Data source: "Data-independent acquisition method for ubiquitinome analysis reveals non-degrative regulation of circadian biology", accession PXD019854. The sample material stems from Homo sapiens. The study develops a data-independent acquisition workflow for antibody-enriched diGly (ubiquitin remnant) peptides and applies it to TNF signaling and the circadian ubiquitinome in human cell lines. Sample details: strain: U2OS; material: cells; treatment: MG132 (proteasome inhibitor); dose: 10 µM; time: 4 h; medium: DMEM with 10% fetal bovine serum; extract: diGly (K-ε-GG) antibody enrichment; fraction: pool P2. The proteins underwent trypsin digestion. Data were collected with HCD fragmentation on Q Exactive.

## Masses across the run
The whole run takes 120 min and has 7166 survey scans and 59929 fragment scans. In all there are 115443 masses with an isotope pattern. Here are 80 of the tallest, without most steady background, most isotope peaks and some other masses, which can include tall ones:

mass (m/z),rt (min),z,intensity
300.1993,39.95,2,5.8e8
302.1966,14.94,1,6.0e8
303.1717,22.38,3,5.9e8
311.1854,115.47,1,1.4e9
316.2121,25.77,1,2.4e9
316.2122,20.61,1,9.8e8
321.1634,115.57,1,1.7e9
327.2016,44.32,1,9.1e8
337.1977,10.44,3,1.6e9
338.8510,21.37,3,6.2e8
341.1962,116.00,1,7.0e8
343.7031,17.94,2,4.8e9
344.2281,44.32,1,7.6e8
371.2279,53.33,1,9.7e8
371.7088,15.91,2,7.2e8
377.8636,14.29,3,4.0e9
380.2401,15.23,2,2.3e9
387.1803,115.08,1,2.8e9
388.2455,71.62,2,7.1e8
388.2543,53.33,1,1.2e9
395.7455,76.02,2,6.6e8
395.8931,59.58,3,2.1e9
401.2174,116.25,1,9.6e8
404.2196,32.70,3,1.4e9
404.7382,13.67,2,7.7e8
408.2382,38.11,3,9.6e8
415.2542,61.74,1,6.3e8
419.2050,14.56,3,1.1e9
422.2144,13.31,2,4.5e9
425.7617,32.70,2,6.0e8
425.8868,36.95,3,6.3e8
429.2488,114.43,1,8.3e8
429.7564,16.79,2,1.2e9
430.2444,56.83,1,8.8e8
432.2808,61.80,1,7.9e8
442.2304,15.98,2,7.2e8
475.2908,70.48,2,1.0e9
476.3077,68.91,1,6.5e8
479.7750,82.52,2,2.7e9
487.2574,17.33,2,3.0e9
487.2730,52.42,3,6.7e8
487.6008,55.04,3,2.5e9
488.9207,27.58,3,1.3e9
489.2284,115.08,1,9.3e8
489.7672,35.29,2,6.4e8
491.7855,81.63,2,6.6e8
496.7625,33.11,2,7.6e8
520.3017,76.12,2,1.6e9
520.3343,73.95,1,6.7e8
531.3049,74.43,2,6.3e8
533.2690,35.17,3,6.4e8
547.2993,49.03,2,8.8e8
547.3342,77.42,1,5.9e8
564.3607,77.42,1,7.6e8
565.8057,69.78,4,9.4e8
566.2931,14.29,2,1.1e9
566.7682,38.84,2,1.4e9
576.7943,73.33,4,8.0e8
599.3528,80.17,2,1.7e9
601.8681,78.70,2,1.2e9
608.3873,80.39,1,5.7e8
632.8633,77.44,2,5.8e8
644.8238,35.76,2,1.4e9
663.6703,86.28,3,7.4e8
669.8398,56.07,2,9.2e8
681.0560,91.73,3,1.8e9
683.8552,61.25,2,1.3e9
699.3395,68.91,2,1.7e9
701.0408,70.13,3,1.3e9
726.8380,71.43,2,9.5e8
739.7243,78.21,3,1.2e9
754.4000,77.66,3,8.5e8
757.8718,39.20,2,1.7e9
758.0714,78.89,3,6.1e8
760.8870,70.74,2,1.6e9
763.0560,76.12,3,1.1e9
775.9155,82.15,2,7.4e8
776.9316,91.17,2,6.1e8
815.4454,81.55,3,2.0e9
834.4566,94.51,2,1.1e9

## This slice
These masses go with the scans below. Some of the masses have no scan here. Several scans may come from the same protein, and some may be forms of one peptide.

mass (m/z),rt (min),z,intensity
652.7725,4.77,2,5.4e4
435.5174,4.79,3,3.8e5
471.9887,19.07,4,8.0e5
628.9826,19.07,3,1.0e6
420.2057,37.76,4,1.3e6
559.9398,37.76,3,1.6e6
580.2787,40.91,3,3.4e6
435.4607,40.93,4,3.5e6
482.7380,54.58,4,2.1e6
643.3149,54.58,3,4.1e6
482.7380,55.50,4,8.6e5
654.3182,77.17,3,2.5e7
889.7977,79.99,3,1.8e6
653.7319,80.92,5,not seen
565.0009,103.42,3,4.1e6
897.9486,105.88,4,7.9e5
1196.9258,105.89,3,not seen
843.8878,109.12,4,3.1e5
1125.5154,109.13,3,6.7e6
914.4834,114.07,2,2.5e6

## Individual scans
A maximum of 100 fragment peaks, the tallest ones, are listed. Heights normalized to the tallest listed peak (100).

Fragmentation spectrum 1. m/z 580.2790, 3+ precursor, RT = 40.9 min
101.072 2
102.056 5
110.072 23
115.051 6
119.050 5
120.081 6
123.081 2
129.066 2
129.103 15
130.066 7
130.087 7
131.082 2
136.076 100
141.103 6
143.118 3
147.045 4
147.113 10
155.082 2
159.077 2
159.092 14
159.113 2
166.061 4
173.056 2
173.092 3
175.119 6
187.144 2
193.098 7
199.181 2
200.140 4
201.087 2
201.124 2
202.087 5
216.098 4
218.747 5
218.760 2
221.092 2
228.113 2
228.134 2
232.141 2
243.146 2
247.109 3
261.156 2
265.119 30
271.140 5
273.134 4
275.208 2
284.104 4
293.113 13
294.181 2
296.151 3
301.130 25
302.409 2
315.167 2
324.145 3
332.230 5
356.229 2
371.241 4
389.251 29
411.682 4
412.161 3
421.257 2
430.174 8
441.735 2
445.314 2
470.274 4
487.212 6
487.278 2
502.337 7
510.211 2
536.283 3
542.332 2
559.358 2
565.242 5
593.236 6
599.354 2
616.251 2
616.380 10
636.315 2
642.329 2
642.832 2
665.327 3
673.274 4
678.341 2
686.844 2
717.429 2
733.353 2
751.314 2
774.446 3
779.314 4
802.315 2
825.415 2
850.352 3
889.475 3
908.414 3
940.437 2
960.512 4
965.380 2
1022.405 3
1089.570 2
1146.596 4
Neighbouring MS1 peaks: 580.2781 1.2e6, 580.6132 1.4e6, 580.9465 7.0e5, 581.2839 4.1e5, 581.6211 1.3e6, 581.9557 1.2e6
Assignment: YEYHWADGTNIK[+114.0429]K
Confidence: 99%
Protein: MOB kinase activator 1B (MOB1B, Q7L9L4) (or a close relative)
Assigned peaks:
102.056  E immonium
110.072  H immonium
129.103  y1-H2O+
130.087  y1-NH3+
131.082  int. GT-CO
136.076  Y immonium
147.113  y1+
159.077  int. GT
159.092  W immonium
173.056  int. DG
200.140  int. NI-CO
216.098  int. TN
228.134  int. NI
265.119  a2+
273.134  int. YH-CO
293.113  b2+
296.151  int. HW-CO
301.130  int. YH
324.145  int. HW
356.229  int. IK[+114.0429]
371.241  y2-H2O+
389.251  y2+
412.161  int. EYH-H2O
430.174  int. EYH
470.274  int. NIK[+114.0429]
487.212  int. YHW
502.337  y3+
510.211  int. HWAD
565.242  a4+
593.236  b4+
599.354  y4-NH3+
616.251  int. EYHW
616.380  y4+
642.329  y10++
642.832  y10++ iso1
717.429  y5+
774.446  y6+
779.314  b5+
850.352  b6+
889.475  y7+
960.512  y8+
965.380  b7+
1022.405  b8+
1146.596  y9+

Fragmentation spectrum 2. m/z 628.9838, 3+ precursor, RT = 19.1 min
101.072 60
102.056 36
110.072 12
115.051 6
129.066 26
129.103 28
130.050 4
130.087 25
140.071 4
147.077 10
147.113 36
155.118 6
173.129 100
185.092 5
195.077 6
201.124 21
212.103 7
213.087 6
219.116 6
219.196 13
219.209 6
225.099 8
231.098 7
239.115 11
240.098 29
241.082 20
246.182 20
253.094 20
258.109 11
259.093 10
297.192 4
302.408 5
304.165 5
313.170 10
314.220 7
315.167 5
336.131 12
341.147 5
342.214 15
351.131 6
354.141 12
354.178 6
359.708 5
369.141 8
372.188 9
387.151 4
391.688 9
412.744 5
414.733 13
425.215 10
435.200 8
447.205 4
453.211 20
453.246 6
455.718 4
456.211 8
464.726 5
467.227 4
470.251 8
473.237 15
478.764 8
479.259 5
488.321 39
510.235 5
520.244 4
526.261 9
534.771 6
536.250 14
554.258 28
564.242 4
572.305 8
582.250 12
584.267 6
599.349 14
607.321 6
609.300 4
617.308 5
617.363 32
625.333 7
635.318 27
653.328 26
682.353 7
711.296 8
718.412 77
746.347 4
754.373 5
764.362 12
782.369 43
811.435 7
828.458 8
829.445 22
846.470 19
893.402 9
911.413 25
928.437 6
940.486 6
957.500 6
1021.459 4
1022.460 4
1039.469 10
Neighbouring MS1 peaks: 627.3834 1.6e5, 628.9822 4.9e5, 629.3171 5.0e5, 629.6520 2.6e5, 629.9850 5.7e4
Assignment: TVDHTVEEQQTEK[+114.0429]VK
Confidence: 99%
Protein: Arf-GAP with Rho-GAP domain, ANK repeat and PH domain-containing protein 2 (ARAP2, Q8WZ64)
Assigned peaks:
101.072  Q immonium
102.056  E immonium
110.072  H immonium
129.103  y1-H2O+
130.087  y1-NH3+
147.113  y1+
173.129  a2+
201.124  b2+
213.087  int. TE-H2O
225.099  int. DH-CO
231.098  int. TE
239.115  int. HT
240.098  int. EQ-H2O
241.082  int. EE-H2O
246.182  y2+
253.094  int. DH
258.109  int. EQ
259.093  int. EE
314.220  int. K[+114.0429]V-CO
336.131  int. DHT-H2O
342.214  int. K[+114.0429]V
354.141  int. DHT
354.178  int. EK[+114.0429]-H2O
359.708  y5++
369.141  int. EEQ-H2O
372.188  int. EK[+114.0429]
387.151  int. EEQ
391.688  b7++
414.733  y6-H2O++
425.215  a4+
435.200  b4-H2O+
447.205  b8-H2O++
453.211  b4+
456.211  b8++
467.227  int. HTVE
473.237  int. TEK[+114.0429]
478.764  y7-H2O++
479.259  y7-NH3++
488.321  y3+
520.244  b9++
526.261  a5+
536.250  b5-H2O+
554.258  b5+
572.305  int. TEK[+114.0429]V
584.267  b10++
599.349  y4-H2O+
617.363  y4+
625.333  a6+
635.318  b6-H2O+
653.328  b6+
718.412  y5+
754.373  a7+
764.362  b7-H2O+
782.369  b7+
828.458  y6-H2O+
829.445  y6-NH3+
846.470  y6+
893.402  b8-H2O+
911.413  b8+
957.500  y7-NH3+
1021.459  b9-H2O+
1022.460  b9-H2O+ iso1
1039.469  b9+

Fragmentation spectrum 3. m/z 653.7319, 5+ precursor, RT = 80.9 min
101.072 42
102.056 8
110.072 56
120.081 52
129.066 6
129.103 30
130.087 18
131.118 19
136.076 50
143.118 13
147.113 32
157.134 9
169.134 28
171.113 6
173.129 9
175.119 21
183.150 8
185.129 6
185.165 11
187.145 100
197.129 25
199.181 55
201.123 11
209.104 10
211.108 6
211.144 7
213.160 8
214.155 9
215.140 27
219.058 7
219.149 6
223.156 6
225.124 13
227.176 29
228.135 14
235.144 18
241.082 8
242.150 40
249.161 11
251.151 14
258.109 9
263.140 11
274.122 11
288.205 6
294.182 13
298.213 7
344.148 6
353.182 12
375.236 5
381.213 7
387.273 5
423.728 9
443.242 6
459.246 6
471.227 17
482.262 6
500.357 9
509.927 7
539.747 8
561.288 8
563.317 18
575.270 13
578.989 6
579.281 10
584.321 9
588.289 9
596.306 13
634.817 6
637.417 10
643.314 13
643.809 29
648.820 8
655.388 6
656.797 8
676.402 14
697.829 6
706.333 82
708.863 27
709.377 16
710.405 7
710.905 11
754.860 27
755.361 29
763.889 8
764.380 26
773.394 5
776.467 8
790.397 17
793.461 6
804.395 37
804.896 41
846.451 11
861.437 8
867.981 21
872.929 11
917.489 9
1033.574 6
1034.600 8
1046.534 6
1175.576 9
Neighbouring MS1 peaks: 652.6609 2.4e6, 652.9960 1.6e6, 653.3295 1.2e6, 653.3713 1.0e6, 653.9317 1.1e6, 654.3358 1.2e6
Assignment: VYAHIYHQHFDPVIQLQEEAHLNTSFK
Confidence: 99%
Protein: MOB kinase activator 1B (MOB1B, Q7L9L4)
Assigned peaks:
101.072  Q immonium
102.056  E immonium
110.072  H immonium
120.081  F immonium
129.103  y1-H2O+
130.087  y1-NH3+
136.076  Y immonium
147.113  y1+
235.144  a2+
263.140  b2+
294.182  y2+
381.213  y3+
423.728  y7++
459.246  y8++
482.262  y4+
579.281  y5-NH3+
584.321  b5+
588.289  y10++
596.306  y5+
643.314  y11-H2O++
643.809  y11-NH3++
648.820  b10++
706.333  b11++
708.863  y12++
754.860  b12++
755.361  b12++ iso1
763.889  y13-H2O++
764.380  y13-NH3++
804.395  b13++
804.896  b13++ iso1
846.451  y7+
917.489  y8+
1046.534  y9+
1175.576  y10+

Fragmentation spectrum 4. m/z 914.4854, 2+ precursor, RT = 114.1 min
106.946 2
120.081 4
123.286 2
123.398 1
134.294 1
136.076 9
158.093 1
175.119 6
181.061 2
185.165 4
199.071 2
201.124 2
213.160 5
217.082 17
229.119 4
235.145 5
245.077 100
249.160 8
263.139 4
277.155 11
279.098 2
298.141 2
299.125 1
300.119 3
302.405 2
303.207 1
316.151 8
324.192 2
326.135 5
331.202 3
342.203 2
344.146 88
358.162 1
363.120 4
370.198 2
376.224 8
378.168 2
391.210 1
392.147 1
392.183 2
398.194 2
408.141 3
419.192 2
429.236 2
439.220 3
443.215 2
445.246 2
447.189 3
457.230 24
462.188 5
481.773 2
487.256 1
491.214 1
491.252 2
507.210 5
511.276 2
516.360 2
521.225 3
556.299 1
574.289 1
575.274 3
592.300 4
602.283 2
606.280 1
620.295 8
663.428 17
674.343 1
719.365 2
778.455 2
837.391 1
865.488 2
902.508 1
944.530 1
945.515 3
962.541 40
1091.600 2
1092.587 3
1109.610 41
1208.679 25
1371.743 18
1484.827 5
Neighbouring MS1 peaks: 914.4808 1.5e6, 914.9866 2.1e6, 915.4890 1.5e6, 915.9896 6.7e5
Assignment: not identified

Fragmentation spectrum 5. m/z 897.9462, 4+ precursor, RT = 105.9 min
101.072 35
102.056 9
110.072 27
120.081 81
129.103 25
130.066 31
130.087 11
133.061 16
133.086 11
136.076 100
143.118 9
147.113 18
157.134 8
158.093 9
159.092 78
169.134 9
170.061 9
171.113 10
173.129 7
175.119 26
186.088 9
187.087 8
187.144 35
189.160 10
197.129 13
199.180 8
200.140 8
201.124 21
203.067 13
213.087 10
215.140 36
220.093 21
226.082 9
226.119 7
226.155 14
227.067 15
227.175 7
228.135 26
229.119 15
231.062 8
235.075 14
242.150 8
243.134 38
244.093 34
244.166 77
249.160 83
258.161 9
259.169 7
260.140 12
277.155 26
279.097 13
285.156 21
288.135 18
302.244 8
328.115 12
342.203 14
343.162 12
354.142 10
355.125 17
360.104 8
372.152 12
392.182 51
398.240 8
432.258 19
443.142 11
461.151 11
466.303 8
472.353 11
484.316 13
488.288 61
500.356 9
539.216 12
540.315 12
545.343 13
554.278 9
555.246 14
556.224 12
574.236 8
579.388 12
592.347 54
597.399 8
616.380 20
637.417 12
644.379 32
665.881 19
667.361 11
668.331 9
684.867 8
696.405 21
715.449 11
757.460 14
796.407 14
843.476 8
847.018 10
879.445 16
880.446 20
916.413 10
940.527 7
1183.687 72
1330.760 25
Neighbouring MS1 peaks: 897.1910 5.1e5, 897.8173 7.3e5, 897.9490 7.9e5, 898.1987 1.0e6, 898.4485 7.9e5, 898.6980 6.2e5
Assignment: YIDYLM[+15.9949]TWVQDQLDDETLFPSK[+114.0429]IGVPFPK
Confidence: 90%
Protein: MOB kinase activator 1B (MOB1B, Q7L9L4) (or a close relative)
Assigned peaks:
101.072  Q immonium
102.056  E immonium
120.081  F immonium
129.103  y1-H2O+
130.087  y1-NH3+
136.076  Y immonium
143.118  int. IG-CO
147.113  y1+
159.092  W immonium
169.134  int. VP-CO
171.113  int. IG
187.144  int. TL-CO
197.129  int. VP
200.140  int. VQ-CO
201.124  int. ID-CO
203.067  int. DD-CO
215.140  int. TL
226.155  y2-H2O+
228.135  int. VQ
229.119  int. ID
231.062  int. DD
242.150  int. QL
244.093  int. QD
244.166  y2+
249.160  a2+
260.140  int. TW-CO
277.155  b2+
279.097  int. DY
288.135  int. TW
343.162  int. VQD
360.104  int. DDE
372.152  int. QDQ
392.182  b3+
461.151  int. DDET
488.288  y4+
539.216  int. DYLM[+15.9949]
540.315  int. PSK[+114.0429]I
555.246  b4+
592.347  y10++
644.379  y6+
665.881  y11++
668.331  b5+
696.405  int. PSK[+114.0429]IGV
757.460  y7+
916.413  b7+
1183.687  y10+
1330.760  y11+

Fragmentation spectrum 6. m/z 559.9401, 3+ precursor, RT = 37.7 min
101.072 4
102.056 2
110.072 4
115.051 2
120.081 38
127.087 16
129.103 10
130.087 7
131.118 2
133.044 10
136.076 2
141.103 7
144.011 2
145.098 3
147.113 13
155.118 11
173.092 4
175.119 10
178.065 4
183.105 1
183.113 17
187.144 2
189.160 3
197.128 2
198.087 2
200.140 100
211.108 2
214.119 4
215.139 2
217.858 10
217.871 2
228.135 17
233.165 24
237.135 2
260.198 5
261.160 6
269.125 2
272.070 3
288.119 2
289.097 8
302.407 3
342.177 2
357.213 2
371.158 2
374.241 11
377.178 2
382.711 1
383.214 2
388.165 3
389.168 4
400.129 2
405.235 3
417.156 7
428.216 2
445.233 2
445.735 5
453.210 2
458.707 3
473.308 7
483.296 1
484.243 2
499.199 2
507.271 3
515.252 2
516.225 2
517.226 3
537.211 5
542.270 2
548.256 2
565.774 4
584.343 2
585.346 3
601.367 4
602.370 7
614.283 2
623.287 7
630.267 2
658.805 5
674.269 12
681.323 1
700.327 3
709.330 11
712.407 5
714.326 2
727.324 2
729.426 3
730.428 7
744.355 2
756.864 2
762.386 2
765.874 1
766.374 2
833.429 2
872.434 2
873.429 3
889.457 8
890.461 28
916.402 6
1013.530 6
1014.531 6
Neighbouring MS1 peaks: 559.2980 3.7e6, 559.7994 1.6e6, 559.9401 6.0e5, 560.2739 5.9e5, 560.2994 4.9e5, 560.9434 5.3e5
Assignment: FLTADTIK[+114.0429]HC[+57.0215]SDR
Confidence: 99%
Protein: Arf-GAP with Rho-GAP domain, ANK repeat and PH domain-containing protein 2 (ARAP2, Q8WZ64)
Assigned peaks:
110.072  H immonium
120.081  F immonium
133.044  C(cam) immonium
175.119  y1+
233.165  a2+
261.160  b2+
288.119  int. TAD
377.178  y3+
389.168  int. TADT
458.707  y6++
515.252  y7++
537.211  y4+
565.774  y8++
614.283  y9-H2O++
623.287  y9++
658.805  y10++
674.269  y5+
700.327  y11-H2O++
709.330  y11++
756.864  y12-H2O++
765.874  y12++
766.374  y12++ iso1
916.402  y6+
Another precursor seems to contribute: NIC[+57.0215]QQVNIK (2+), giving y1+ 147.113, b2+ 228.135, y2+ 260.198, y3+ 374.241, b3+ 388.165, y4+ 473.308, b4+ 516.225, y5+ 601.367, y6+ 729.426, y7+ 889.457

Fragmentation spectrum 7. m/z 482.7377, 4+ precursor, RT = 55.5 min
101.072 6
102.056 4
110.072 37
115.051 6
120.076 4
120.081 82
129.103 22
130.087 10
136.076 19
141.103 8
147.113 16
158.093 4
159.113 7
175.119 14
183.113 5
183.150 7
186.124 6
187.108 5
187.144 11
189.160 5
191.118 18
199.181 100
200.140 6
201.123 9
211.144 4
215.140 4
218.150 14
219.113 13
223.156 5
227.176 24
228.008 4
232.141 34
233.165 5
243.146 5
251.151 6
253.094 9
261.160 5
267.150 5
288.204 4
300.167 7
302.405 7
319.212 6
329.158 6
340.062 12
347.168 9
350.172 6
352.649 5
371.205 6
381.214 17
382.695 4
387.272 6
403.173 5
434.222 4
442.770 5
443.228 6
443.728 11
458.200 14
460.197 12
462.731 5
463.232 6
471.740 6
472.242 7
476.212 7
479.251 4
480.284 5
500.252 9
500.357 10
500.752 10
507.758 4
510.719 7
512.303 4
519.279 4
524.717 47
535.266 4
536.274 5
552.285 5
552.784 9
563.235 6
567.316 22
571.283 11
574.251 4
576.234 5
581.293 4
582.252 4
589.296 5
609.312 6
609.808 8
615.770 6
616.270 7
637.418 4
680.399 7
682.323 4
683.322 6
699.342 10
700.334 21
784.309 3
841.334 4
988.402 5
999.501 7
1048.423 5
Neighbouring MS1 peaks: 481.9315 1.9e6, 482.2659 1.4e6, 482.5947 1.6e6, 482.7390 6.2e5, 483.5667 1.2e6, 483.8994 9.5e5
Assignment: HDWHQTGGEVTISVYAK
Confidence: 99%
Protein: Cysteine and histidine-rich domain-containing protein 1 (CHORDC1, Q9UHD1)
Assigned peaks:
101.072  Q immonium
102.056  E immonium
110.072  H immonium
129.103  y1-H2O+
130.087  y1-NH3+
136.076  Y immonium
147.113  y1+
200.140  y2-H2O+
201.123  y2-NH3+
218.150  y2+
253.094  b2+
350.172  int. SVY
352.649  b5++
381.214  y3+
403.173  b6++
460.197  b8++
480.284  y4+
524.717  b9++
567.316  y5+
574.251  b10++
576.234  b4+
615.770  b11-H2O++
616.270  b11-H2O++ iso1
680.399  y6+
1048.423  b9+

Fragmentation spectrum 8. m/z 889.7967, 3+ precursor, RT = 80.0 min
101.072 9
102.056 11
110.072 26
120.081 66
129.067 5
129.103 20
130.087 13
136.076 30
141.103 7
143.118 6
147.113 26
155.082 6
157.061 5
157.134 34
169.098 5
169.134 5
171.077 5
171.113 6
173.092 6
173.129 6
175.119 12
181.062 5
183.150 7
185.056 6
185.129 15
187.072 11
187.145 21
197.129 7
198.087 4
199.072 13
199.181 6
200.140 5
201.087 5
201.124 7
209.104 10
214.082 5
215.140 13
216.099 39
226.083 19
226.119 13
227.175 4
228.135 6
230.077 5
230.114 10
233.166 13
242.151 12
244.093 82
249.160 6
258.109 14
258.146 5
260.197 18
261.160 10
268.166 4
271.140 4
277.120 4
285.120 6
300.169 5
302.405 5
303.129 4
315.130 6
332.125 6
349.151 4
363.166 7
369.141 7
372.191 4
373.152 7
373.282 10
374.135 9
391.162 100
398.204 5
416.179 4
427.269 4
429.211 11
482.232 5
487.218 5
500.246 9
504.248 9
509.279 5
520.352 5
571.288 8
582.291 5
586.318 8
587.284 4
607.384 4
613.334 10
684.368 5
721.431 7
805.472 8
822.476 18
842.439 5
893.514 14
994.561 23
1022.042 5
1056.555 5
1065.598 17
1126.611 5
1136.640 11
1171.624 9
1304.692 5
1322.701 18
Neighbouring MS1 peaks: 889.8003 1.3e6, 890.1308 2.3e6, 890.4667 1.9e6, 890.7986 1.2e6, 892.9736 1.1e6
Assignment: NEFLTQGEALK[+114.0429]GEAATATNSFIIK
Confidence: 99%
Protein: Arf-GAP with Rho-GAP domain, ANK repeat and PH domain-containing protein 2 (ARAP2, Q8WZ64)
Assigned peaks:
101.072  Q immonium
102.056  E immonium
120.081  F immonium
129.103  y1-H2O+
130.087  y1-NH3+
147.113  y1+
155.082  int. AT-H2O
157.134  int. AL-CO
173.092  int. AT
185.129  int. AL
187.072  int. GE
187.145  y3++
197.129  int. LT-H2O
199.181  int. II-CO
201.087  int. EA
215.140  int. LT
216.099  a2+
226.083  b2-H2O+
227.175  int. II
230.114  int. TQ
233.166  int. FL-CO
244.093  b2+
258.109  int. GEA
260.197  y2+
261.160  int. FL
277.120  int. EF
285.120  int. TNS-H2O
300.169  int. K[+114.0429]G
303.129  int. TNS
315.130  int. QGE
349.151  int. NSF
363.166  a3+
373.152  b3-H2O+
373.282  y3+
374.135  b3-NH3+
391.162  b3+
416.179  int. TQGE
427.269  int. ALK[+114.0429]
429.211  int. K[+114.0429]GE
487.218  b4-NH3+
500.246  int. K[+114.0429]GEA
504.248  b4+
520.352  y4+
587.284  b5-H2O+
607.384  y5+
721.431  y6+
822.476  y7+
893.514  y8+
994.561  y9+
1065.598  y10+
1136.640  y11+
1304.692  y13-H2O+
1322.701  y13+

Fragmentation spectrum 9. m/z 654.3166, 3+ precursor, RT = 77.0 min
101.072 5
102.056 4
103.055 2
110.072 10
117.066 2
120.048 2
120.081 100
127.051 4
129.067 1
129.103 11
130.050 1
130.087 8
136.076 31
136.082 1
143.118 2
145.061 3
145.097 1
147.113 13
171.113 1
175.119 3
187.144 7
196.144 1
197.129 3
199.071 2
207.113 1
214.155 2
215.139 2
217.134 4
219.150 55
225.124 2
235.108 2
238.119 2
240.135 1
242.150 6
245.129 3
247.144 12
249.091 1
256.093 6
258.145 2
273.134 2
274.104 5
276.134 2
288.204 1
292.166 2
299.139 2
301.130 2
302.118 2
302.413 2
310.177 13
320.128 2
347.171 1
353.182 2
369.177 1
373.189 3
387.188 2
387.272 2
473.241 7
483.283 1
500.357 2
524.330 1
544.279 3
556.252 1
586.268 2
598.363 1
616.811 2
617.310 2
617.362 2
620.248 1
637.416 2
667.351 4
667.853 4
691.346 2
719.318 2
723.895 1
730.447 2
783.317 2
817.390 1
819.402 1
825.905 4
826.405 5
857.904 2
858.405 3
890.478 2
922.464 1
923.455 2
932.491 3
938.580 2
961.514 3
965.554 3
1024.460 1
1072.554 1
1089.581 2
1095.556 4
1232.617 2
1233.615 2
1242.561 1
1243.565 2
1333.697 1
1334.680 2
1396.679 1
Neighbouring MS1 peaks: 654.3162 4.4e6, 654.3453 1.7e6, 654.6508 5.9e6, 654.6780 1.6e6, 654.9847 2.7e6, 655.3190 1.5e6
Assignment: FVATM[+15.9949]YHYLQFAYYK
Confidence: 99%
Protein: Cartilage-associated protein (CRTAP, O75718) (or a close relative)
Assigned peaks:
101.072  Q immonium
110.072  H immonium
120.081  F immonium
129.103  y1-H2O+
130.087  y1-NH3+
136.076  Y immonium
143.118  int. VA-CO
147.113  y1+
171.113  int. VA
207.113  int. AY-CO
214.155  int. LQ-CO
219.150  a2+
235.108  int. AY
242.150  int. LQ
247.144  b2+
249.091  int. TM[+15.9949]
273.134  int. YH-CO
276.134  int. QF
292.166  y2-H2O+
301.130  int. YH
302.118  int. ATM[+15.9949]-H2O
310.177  y2+
320.128  int. ATM[+15.9949]
347.171  int. QFA
473.241  y3+
544.279  y4+
616.811  y9++
617.310  y9++ iso1
691.346  y5+
819.402  y6+
825.905  y13-CH4SO++
826.405  y13-CH4SO++ iso1
857.904  y13++
858.405  y13++ iso1
932.491  y7+
1095.556  y8+
1232.617  y9+
1233.615  y9+ iso1

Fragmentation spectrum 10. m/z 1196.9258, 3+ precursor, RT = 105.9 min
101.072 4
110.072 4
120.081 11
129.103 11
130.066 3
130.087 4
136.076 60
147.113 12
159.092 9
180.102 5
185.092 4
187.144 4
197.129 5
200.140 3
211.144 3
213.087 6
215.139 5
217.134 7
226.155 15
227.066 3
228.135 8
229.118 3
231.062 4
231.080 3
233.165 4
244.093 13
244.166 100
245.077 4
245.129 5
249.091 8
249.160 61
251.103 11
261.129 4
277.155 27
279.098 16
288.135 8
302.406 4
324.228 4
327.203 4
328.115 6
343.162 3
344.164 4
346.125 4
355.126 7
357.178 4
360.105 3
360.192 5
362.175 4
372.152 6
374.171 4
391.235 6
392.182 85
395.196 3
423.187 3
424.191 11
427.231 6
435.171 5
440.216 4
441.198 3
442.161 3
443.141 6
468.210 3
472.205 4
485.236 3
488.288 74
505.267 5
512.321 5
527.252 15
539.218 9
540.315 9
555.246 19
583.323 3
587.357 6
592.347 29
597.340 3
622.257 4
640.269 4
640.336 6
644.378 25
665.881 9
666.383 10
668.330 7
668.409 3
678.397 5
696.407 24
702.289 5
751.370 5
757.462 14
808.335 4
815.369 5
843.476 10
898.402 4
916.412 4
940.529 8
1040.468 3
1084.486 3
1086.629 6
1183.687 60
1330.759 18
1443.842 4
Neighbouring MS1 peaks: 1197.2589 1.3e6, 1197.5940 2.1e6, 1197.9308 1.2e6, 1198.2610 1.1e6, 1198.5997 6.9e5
Same neutral mass as scan 5, at another charge and at about the same time. Shared peaks include that scan's y2+, y4+, y6+, y7+, y10+, y10++, y11+ and y11++.
Assignment: YIDYLM[+15.9949]TWVQDQLDDETLFPSK[+114.0429]IGVPFPK
Confidence: 99%
Protein: MOB kinase activator 1B (MOB1B, Q7L9L4) (or a close relative)
Assigned peaks:
101.072  Q immonium
120.081  F immonium
129.103  y1-H2O+
130.087  y1-NH3+
136.076  Y immonium
147.113  y1+
159.092  W immonium
185.092  int. PS
187.144  int. TL-CO
197.129  int. VP
200.140  int. VQ-CO
215.139  int. TL
217.134  int. FP-CO
226.155  y2-H2O+
227.066  int. DE-H2O
228.135  int. VQ
229.118  int. ID
231.062  int. DD
231.080  int. M[+15.9949]T-H2O
244.093  int. QD
244.166  y2+
245.077  int. DE
245.129  int. FP
249.091  int. M[+15.9949]T
249.160  a2+
251.103  int. DY-CO
261.129  int. LM[+15.9949]
277.155  b2+
279.098  int. DY
288.135  int. TW
328.115  int. DET-H2O
343.162  int. VQD
344.164  int. LM[+15.9949]T-H2O
346.125  int. DET
357.178  int. DQL
360.105  int. DDE
362.175  int. LM[+15.9949]T
372.152  int. QDQ
374.171  b3-H2O+
391.235  y3+
392.182  b3+
424.191  int. YLM[+15.9949]
427.231  int. PSK[+114.0429]
435.171  int. M[+15.9949]TW
472.205  int. DQLD
485.236  int. QDQL
488.288  y4+
505.267  int. IDYL
512.321  int. K[+114.0429]IGV
527.252  a4+
539.218  int. DYLM[+15.9949]
540.315  int. PSK[+114.0429]I
555.246  b4+
587.357  y5+
592.347  y10++
597.340  int. PSK[+114.0429]IG
640.336  a5+
644.378  y6+
665.881  y11++
666.383  y11++ iso1
668.330  b5+
696.407  int. PSK[+114.0429]IGV
751.370  b6-CH4SO+
757.462  y7+
815.369  b6+
898.402  b7-H2O+
916.412  b7+
1084.486  b8-H2O+
1086.629  y9+
1183.687  y10+
1330.759  y11+
1443.842  y12+

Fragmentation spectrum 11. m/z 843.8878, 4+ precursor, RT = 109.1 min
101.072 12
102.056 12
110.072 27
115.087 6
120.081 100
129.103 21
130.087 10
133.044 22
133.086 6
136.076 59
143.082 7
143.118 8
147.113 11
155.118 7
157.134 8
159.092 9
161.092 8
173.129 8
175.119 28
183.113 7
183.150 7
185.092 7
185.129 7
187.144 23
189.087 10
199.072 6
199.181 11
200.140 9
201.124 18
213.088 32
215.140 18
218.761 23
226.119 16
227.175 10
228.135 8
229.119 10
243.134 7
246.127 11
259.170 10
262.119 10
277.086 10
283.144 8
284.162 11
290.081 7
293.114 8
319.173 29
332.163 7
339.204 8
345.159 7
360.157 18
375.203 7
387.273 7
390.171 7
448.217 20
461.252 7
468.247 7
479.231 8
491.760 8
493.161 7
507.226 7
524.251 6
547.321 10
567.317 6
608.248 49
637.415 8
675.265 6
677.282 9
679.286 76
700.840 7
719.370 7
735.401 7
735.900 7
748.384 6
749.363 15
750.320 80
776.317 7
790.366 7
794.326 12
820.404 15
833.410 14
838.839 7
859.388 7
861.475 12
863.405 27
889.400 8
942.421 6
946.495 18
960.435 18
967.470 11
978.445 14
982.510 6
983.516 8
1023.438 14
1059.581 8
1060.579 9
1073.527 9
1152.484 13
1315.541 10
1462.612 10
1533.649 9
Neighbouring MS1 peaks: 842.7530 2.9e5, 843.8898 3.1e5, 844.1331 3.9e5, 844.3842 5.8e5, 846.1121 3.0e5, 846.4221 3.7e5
Assignment: TSITDM[+15.9949]ELALPDFFK[+114.0429]AFYEC[+57.0215]LAAC[+57.0215]EGSR
Confidence: 99%
Protein: Cartilage-associated protein (CRTAP, O75718)
Assigned peaks:
102.056  E immonium
115.087  int. AA-CO
120.081  F immonium
133.044  C(cam) immonium
136.076  Y immonium
143.082  int. AA
157.134  int. LA-CO
161.092  a2+
173.129  int. SI-CO
175.119  y1+
183.113  int. SI-H2O
185.092  int. PD-CO
185.129  int. LA
187.144  int. IT-CO
189.087  b2+
201.124  int. SI
213.088  int. PD
215.140  int. IT
243.134  int. EL
277.086  int. M[+15.9949]E
284.162  b3-H2O+
290.081  int. EC[+57.0215]
293.114  int. YE
319.173  y3+
345.159  int. C[+57.0215]LA
360.157  int. PDF
390.171  int. M[+15.9949]EL
448.217  y4+
461.252  int. FK[+114.0429]A
493.161  int. TDM[+15.9949]E
507.226  int. PDFF
608.248  y5+
679.286  y6+
749.363  int. PDFFK[+114.0429]
750.320  y7+
776.317  b7-H2O+
794.326  b7+
820.404  int. PDFFK[+114.0429]A
863.405  y8+
889.400  b8-H2O+
960.435  b9-H2O+
978.445  b9+
1023.438  y9+
1073.527  b10-H2O+
1152.484  y10+
1315.541  y11+
1462.612  y12+
1533.649  y13+

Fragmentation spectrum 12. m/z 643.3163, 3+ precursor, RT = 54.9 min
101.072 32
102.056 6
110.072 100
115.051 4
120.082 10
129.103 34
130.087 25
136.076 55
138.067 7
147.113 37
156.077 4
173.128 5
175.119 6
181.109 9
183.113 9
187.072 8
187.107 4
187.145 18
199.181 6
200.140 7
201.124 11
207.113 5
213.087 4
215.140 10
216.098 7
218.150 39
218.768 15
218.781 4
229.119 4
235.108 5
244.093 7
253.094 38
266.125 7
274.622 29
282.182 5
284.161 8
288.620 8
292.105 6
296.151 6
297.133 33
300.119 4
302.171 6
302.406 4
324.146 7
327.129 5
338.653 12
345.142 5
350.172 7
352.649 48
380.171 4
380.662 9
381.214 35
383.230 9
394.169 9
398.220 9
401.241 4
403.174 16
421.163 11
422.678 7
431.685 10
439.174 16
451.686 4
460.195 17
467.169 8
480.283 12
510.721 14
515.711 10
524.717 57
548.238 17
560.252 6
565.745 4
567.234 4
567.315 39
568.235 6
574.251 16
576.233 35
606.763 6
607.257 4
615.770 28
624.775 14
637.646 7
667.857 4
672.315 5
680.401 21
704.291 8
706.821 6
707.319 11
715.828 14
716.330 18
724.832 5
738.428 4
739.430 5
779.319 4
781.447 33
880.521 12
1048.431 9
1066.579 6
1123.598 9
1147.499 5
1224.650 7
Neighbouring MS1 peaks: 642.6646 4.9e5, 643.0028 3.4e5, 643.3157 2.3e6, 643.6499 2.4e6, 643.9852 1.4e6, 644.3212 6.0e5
Same neutral mass as scan 7, in a different charge state. The peaks in common include that scan's b9++, b10++, y1+, y2+, y3+, y4+, y5+ and y6+.
Assignment: HDWHQTGGEVTISVYAK
Confidence: 99%
Protein: Cysteine and histidine-rich domain-containing protein 1 (CHORDC1, Q9UHD1)
Assigned peaks:
101.072  Q immonium
102.056  E immonium
110.072  H immonium
115.051  int. GG
129.103  y1-H2O+
130.087  y1-NH3+
136.076  Y immonium
147.113  y1+
187.072  int. GE
187.107  int. SV
187.145  int. TI-CO
200.140  y2-H2O+
201.124  y2-NH3+
207.113  int. YA-CO
215.140  int. TI
216.098  int. TGG
218.150  y2+
229.119  int. EV
235.108  int. YA
244.093  int. GGE
253.094  b2+
266.125  int. HQ
284.161  y5++
288.620  b4++
296.151  int. WH-CO
302.171  int. TIS
324.146  int. WH
345.142  int. TGGE
350.172  int. SVY
352.649  b5++
381.214  y3+
394.169  b6-H2O++
401.241  int. VTIS
403.174  b6++
421.163  b3-H2O+
422.678  b7-H2O++
431.685  b7++
439.174  b3+
451.686  b8-NH3++
460.195  b8++
480.283  y4+
515.711  b9-H2O++
524.717  b9++
548.238  a4+
567.234  int. DWHQ
567.315  y5+
574.251  b10++
576.233  b4+
615.770  b11-H2O++
624.775  b11++
637.646  prec-NH3+++
667.857  y13-H2O++
672.315  b12-H2O++
680.401  y6+
704.291  b5+
715.828  b13-H2O++
716.330  b13-H2O++ iso1
724.832  b13++
781.447  y7+
880.521  y8+
1048.431  b9+
1066.579  y10+
1123.598  y11+
1147.499  b10+
1224.650  y12+

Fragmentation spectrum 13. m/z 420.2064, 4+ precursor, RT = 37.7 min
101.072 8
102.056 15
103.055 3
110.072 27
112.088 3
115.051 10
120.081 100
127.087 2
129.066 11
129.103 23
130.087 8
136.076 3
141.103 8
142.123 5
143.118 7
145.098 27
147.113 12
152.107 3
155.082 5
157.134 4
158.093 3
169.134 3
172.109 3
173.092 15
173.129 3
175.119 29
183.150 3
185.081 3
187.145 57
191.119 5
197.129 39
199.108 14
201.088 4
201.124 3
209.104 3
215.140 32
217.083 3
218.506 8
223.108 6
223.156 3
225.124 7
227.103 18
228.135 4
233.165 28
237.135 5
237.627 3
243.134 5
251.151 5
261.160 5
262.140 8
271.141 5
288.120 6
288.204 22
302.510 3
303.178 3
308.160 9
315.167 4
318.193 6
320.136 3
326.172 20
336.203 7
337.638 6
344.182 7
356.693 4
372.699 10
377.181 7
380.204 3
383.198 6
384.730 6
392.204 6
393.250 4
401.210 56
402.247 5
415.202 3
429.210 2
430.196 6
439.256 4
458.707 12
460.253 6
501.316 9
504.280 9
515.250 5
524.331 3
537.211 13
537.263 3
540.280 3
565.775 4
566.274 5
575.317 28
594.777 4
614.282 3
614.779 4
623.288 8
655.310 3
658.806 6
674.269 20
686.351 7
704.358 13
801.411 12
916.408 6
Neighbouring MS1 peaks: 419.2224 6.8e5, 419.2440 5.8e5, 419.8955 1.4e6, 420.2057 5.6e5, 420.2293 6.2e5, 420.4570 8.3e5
The same neutral mass as scan 6, at another charge and at about the same time. Shared peaks include that scan's y4+, y5+, y6+, y6++, y7++, y8++, y9++ and y10++.
Assignment: FLTADTIK[+114.0429]HC[+57.0215]SDR
Confidence: 99%
Protein: Arf-GAP with Rho-GAP domain, ANK repeat and PH domain-containing protein 2 (ARAP2, Q8WZ64)
Assigned peaks:
110.072  H immonium
112.088  R-NH3 immonium
120.081  F immonium
158.093  y1-NH3+
175.119  y1+
233.165  a2+
261.160  b2+
288.120  int. TAD
337.638  y5++
377.181  y3+
458.707  y6++
515.250  y7++
537.211  y4+
565.775  y8++
566.274  y8++ iso1
614.282  y9-H2O++
614.779  y9-NH3++
623.288  y9++
658.806  y10++
674.269  y5+
916.408  y6+

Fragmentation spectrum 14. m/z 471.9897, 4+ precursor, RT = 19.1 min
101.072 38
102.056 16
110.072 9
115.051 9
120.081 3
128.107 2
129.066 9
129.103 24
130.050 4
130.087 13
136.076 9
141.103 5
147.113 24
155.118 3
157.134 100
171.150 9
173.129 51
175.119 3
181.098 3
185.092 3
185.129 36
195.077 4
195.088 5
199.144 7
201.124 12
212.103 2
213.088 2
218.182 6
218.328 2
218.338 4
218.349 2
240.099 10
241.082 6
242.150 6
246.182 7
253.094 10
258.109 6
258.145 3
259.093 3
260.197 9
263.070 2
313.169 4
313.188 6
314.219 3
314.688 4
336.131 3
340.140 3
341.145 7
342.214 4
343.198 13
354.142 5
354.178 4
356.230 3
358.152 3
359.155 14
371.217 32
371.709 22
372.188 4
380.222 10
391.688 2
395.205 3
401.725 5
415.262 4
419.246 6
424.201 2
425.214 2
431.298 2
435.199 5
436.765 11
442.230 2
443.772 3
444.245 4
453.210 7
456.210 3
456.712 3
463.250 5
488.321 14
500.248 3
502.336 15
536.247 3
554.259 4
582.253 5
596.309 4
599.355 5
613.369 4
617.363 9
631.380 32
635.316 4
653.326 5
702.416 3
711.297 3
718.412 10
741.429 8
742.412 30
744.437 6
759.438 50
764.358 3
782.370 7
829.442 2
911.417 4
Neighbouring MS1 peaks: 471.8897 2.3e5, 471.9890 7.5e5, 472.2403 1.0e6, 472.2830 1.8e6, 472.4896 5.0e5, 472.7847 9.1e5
The same neutral mass as scan 2, at another charge and at about the same time. Shared peaks include that scan's b7++, b8+, b8++, y1+, y2+, y3+, y4+ and y5+.
Assignment: TVDHTVEEQQTEK[+114.0429]VK
Confidence: 99%
Protein: Arf-GAP with Rho-GAP domain, ANK repeat and PH domain-containing protein 2 (ARAP2, Q8WZ64)
Assigned peaks:
101.072  Q immonium
102.056  E immonium
110.072  H immonium
129.103  y1-H2O+
130.087  y1-NH3+
147.113  y1+
173.129  a2+
201.124  b2+
246.182  y2+
336.131  int. DHT-H2O
341.145  int. QTE-H2O
354.142  int. DHT
359.155  int. QTE
391.688  b7++
425.214  a4+
435.199  b4-H2O+
453.210  b4+
456.210  b8++
456.712  b8++ iso1
488.321  y3+
536.247  b5-H2O+
554.259  b5+
599.355  y4-H2O+
617.363  y4+
635.316  b6-H2O+
653.326  b6+
718.412  y5+
764.358  b7-H2O+
782.370  b7+
829.442  y6-NH3+
911.417  b8+

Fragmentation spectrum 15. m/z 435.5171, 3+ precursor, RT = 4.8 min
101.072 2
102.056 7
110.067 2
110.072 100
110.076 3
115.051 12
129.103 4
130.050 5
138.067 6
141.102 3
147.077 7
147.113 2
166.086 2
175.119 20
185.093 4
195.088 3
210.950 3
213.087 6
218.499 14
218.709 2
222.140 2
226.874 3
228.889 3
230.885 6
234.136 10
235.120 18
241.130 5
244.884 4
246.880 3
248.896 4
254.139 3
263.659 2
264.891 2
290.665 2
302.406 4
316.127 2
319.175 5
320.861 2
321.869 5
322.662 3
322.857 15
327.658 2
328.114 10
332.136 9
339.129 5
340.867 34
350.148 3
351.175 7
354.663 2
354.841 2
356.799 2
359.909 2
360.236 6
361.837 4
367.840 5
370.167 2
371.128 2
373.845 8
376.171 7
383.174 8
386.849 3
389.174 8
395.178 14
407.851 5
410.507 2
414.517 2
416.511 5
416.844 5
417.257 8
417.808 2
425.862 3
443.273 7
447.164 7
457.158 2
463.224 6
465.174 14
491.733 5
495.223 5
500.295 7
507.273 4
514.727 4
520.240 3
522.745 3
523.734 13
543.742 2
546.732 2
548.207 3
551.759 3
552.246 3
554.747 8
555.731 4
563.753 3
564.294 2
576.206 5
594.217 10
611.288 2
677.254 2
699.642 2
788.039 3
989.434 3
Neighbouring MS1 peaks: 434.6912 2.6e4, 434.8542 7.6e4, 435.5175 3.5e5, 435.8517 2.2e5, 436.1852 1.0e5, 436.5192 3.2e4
Assignment: HPDDEM[+15.9949]M[+15.9949]K[+114.0429]R
Confidence: 99%
Protein: Cartilage-associated protein (CRTAP, O75718)
Assigned peaks:
102.056  E immonium
110.072  H immonium
175.119  y1+
235.120  b2+
328.114  int. PDD
332.136  b3-H2O+
350.148  b3+
371.128  b6++
417.257  y2+
447.164  b4-H2O+
457.158  int. PDDE
465.174  b4+
500.295  y3-CH4SO+
564.294  y3+
576.206  b5-H2O+
594.217  b5+
677.254  b6-CH4SO+

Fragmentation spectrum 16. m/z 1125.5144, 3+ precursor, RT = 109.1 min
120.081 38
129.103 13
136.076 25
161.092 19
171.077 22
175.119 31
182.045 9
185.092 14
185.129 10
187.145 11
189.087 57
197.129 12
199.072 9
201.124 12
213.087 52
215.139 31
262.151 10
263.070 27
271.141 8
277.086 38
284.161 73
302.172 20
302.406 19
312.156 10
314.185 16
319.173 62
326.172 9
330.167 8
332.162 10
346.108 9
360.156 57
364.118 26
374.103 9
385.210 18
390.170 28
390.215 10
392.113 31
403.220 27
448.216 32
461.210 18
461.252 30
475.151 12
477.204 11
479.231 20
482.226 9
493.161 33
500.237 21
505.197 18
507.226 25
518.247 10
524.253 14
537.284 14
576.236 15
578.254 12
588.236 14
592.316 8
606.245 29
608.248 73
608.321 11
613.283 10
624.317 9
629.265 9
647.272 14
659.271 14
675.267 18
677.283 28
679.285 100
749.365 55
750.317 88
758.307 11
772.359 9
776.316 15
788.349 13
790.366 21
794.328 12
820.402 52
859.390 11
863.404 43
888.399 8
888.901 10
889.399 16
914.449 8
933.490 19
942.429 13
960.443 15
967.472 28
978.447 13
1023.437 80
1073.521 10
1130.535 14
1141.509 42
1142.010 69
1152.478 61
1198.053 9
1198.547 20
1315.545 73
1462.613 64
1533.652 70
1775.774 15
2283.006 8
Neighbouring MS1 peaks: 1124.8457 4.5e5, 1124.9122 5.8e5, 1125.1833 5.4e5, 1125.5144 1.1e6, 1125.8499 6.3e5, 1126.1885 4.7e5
Assignment: TSITDM[+15.9949]ELALPDFFK[+114.0429]AFYEC[+57.0215]LAAC[+57.0215]EGSR as its M+2 isotope
Confidence: 99%
Protein: Cartilage-associated protein (CRTAP, O75718)
Assigned peaks:
120.081  F immonium
136.076  Y immonium
161.092  a2+
171.077  b2-H2O+
175.119  y1+
185.092  int. PD-CO
185.129  int. LA
187.145  int. IT-CO
189.087  b2+
197.129  int. IT-H2O
201.124  int. SI
213.087  int. PD
215.139  int. IT
262.151  y2+
263.070  int. DM[+15.9949]
277.086  int. M[+15.9949]E
284.161  b3-H2O+
302.172  b3+
312.156  int. ITD-H2O
314.185  int. K[+114.0429]A
319.173  y3+
326.172  int. LPD
330.167  int. ITD
346.108  int. TDM[+15.9949]-H2O
360.156  int. PDF
364.118  int. TDM[+15.9949]
374.103  int. DM[+15.9949]E-H2O
385.210  b4-H2O+
390.170  int. M[+15.9949]EL
390.215  int. FK[+114.0429]
392.113  int. DM[+15.9949]E
403.220  b4+
448.216  y4+
461.210  int. M[+15.9949]ELA
461.252  int. FK[+114.0429]A
477.204  int. ITDM[+15.9949]
493.161  int. TDM[+15.9949]E
500.237  b5-H2O+
505.197  int. DM[+15.9949]EL
507.226  int. PDFF
518.247  b5+
537.284  int. FFK[+114.0429]
608.248  y5+
608.321  int. FFK[+114.0429]A
624.317  int. K[+114.0429]AFY
647.272  b6-H2O+
679.285  y6+
749.365  int. PDFFK[+114.0429]
750.317  y7+
776.316  b7-H2O+
794.328  b7+
820.402  int. PDFFK[+114.0429]A
863.404  y8+
888.399  y14++
888.901  y14++ iso1
889.399  b8-H2O+
914.449  b9-CH4SO+
960.443  b9-H2O+
978.447  b9+
1023.437  y9+
1073.521  b10-H2O+
1141.509  y18++
1142.010  y18++ iso1
1152.478  y10+
1198.053  y19++
1198.547  y19++ iso1
1315.545  y11+
1462.613  y12+
1533.652  y13+
1775.774  y14+

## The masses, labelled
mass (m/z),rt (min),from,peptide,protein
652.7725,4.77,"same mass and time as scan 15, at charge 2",HPDDEM[+15.9949]M[+15.9949]K[+114.0429]R,CRTAP
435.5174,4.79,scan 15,HPDDEM[+15.9949]M[+15.9949]K[+114.0429]R,CRTAP
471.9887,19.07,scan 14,TVDHTVEEQQTEK[+114.0429]VK,ARAP2
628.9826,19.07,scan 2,TVDHTVEEQQTEK[+114.0429]VK,ARAP2
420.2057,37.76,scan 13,FLTADTIK[+114.0429]HC[+57.0215]SDR,ARAP2
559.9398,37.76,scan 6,FLTADTIK[+114.0429]HC[+57.0215]SDR,ARAP2
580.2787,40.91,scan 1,YEYHWADGTNIK[+114.0429]K,MOB1B (or a close relative)
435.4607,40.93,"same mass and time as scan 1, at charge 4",YEYHWADGTNIK[+114.0429]K,MOB1B (or a close relative)
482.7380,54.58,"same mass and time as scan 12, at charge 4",HDWHQTGGEVTISVYAK,CHORDC1
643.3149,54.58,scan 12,HDWHQTGGEVTISVYAK,CHORDC1
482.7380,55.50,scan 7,HDWHQTGGEVTISVYAK,CHORDC1
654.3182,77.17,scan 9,FVATM[+15.9949]YHYLQFAYYK,CRTAP (or a close relative)
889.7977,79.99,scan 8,NEFLTQGEALK[+114.0429]GEAATATNSFIIK,ARAP2
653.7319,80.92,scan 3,VYAHIYHQHFDPVIQLQEEAHLNTSFK,MOB1B
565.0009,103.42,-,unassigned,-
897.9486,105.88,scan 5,YIDYLM[+15.9949]TWVQDQLDDETLFPSK[+114.0429]IGVPFPK,MOB1B (or a close relative)
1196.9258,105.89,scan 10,YIDYLM[+15.9949]TWVQDQLDDETLFPSK[+114.0429]IGVPFPK,MOB1B (or a close relative)
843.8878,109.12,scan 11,TSITDM[+15.9949]ELALPDFFK[+114.0429]AFYEC[+57.0215]LAAC[+57.0215]EGSR,CRTAP
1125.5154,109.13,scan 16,TSITDM[+15.9949]ELALPDFFK[+114.0429]AFYEC[+57.0215]LAAC[+57.0215]EGSR as its M+2 isotope,CRTAP
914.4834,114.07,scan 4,unassigned,-

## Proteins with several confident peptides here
- Scans 1, 3, 5 and 10: 3 peptides of MOB kinase activator 1B (MOB1B, Q7L9L4). These scans cover residues 93-105, 114-142 and 158-184 of its 216 residues. 2 of the peptides could also come from a close relative.
- Scans 2, 6, 8, 13 and 14: 3 peptides of Arf-GAP with Rho-GAP domain, ANK repeat and PH domain-containing protein 2 (ARAP2, Q8WZ64). These scans cover residues 186-200, 353-376 and 1418-1430 of its 1704 residues.
- Scans 9, 11, 15 and 16: 3 peptides of Cartilage-associated protein (CRTAP, O75718). These scans cover residues 175-183, 224-251 and 293-307 of its 401 residues. 1 of the peptides could also come from a close relative.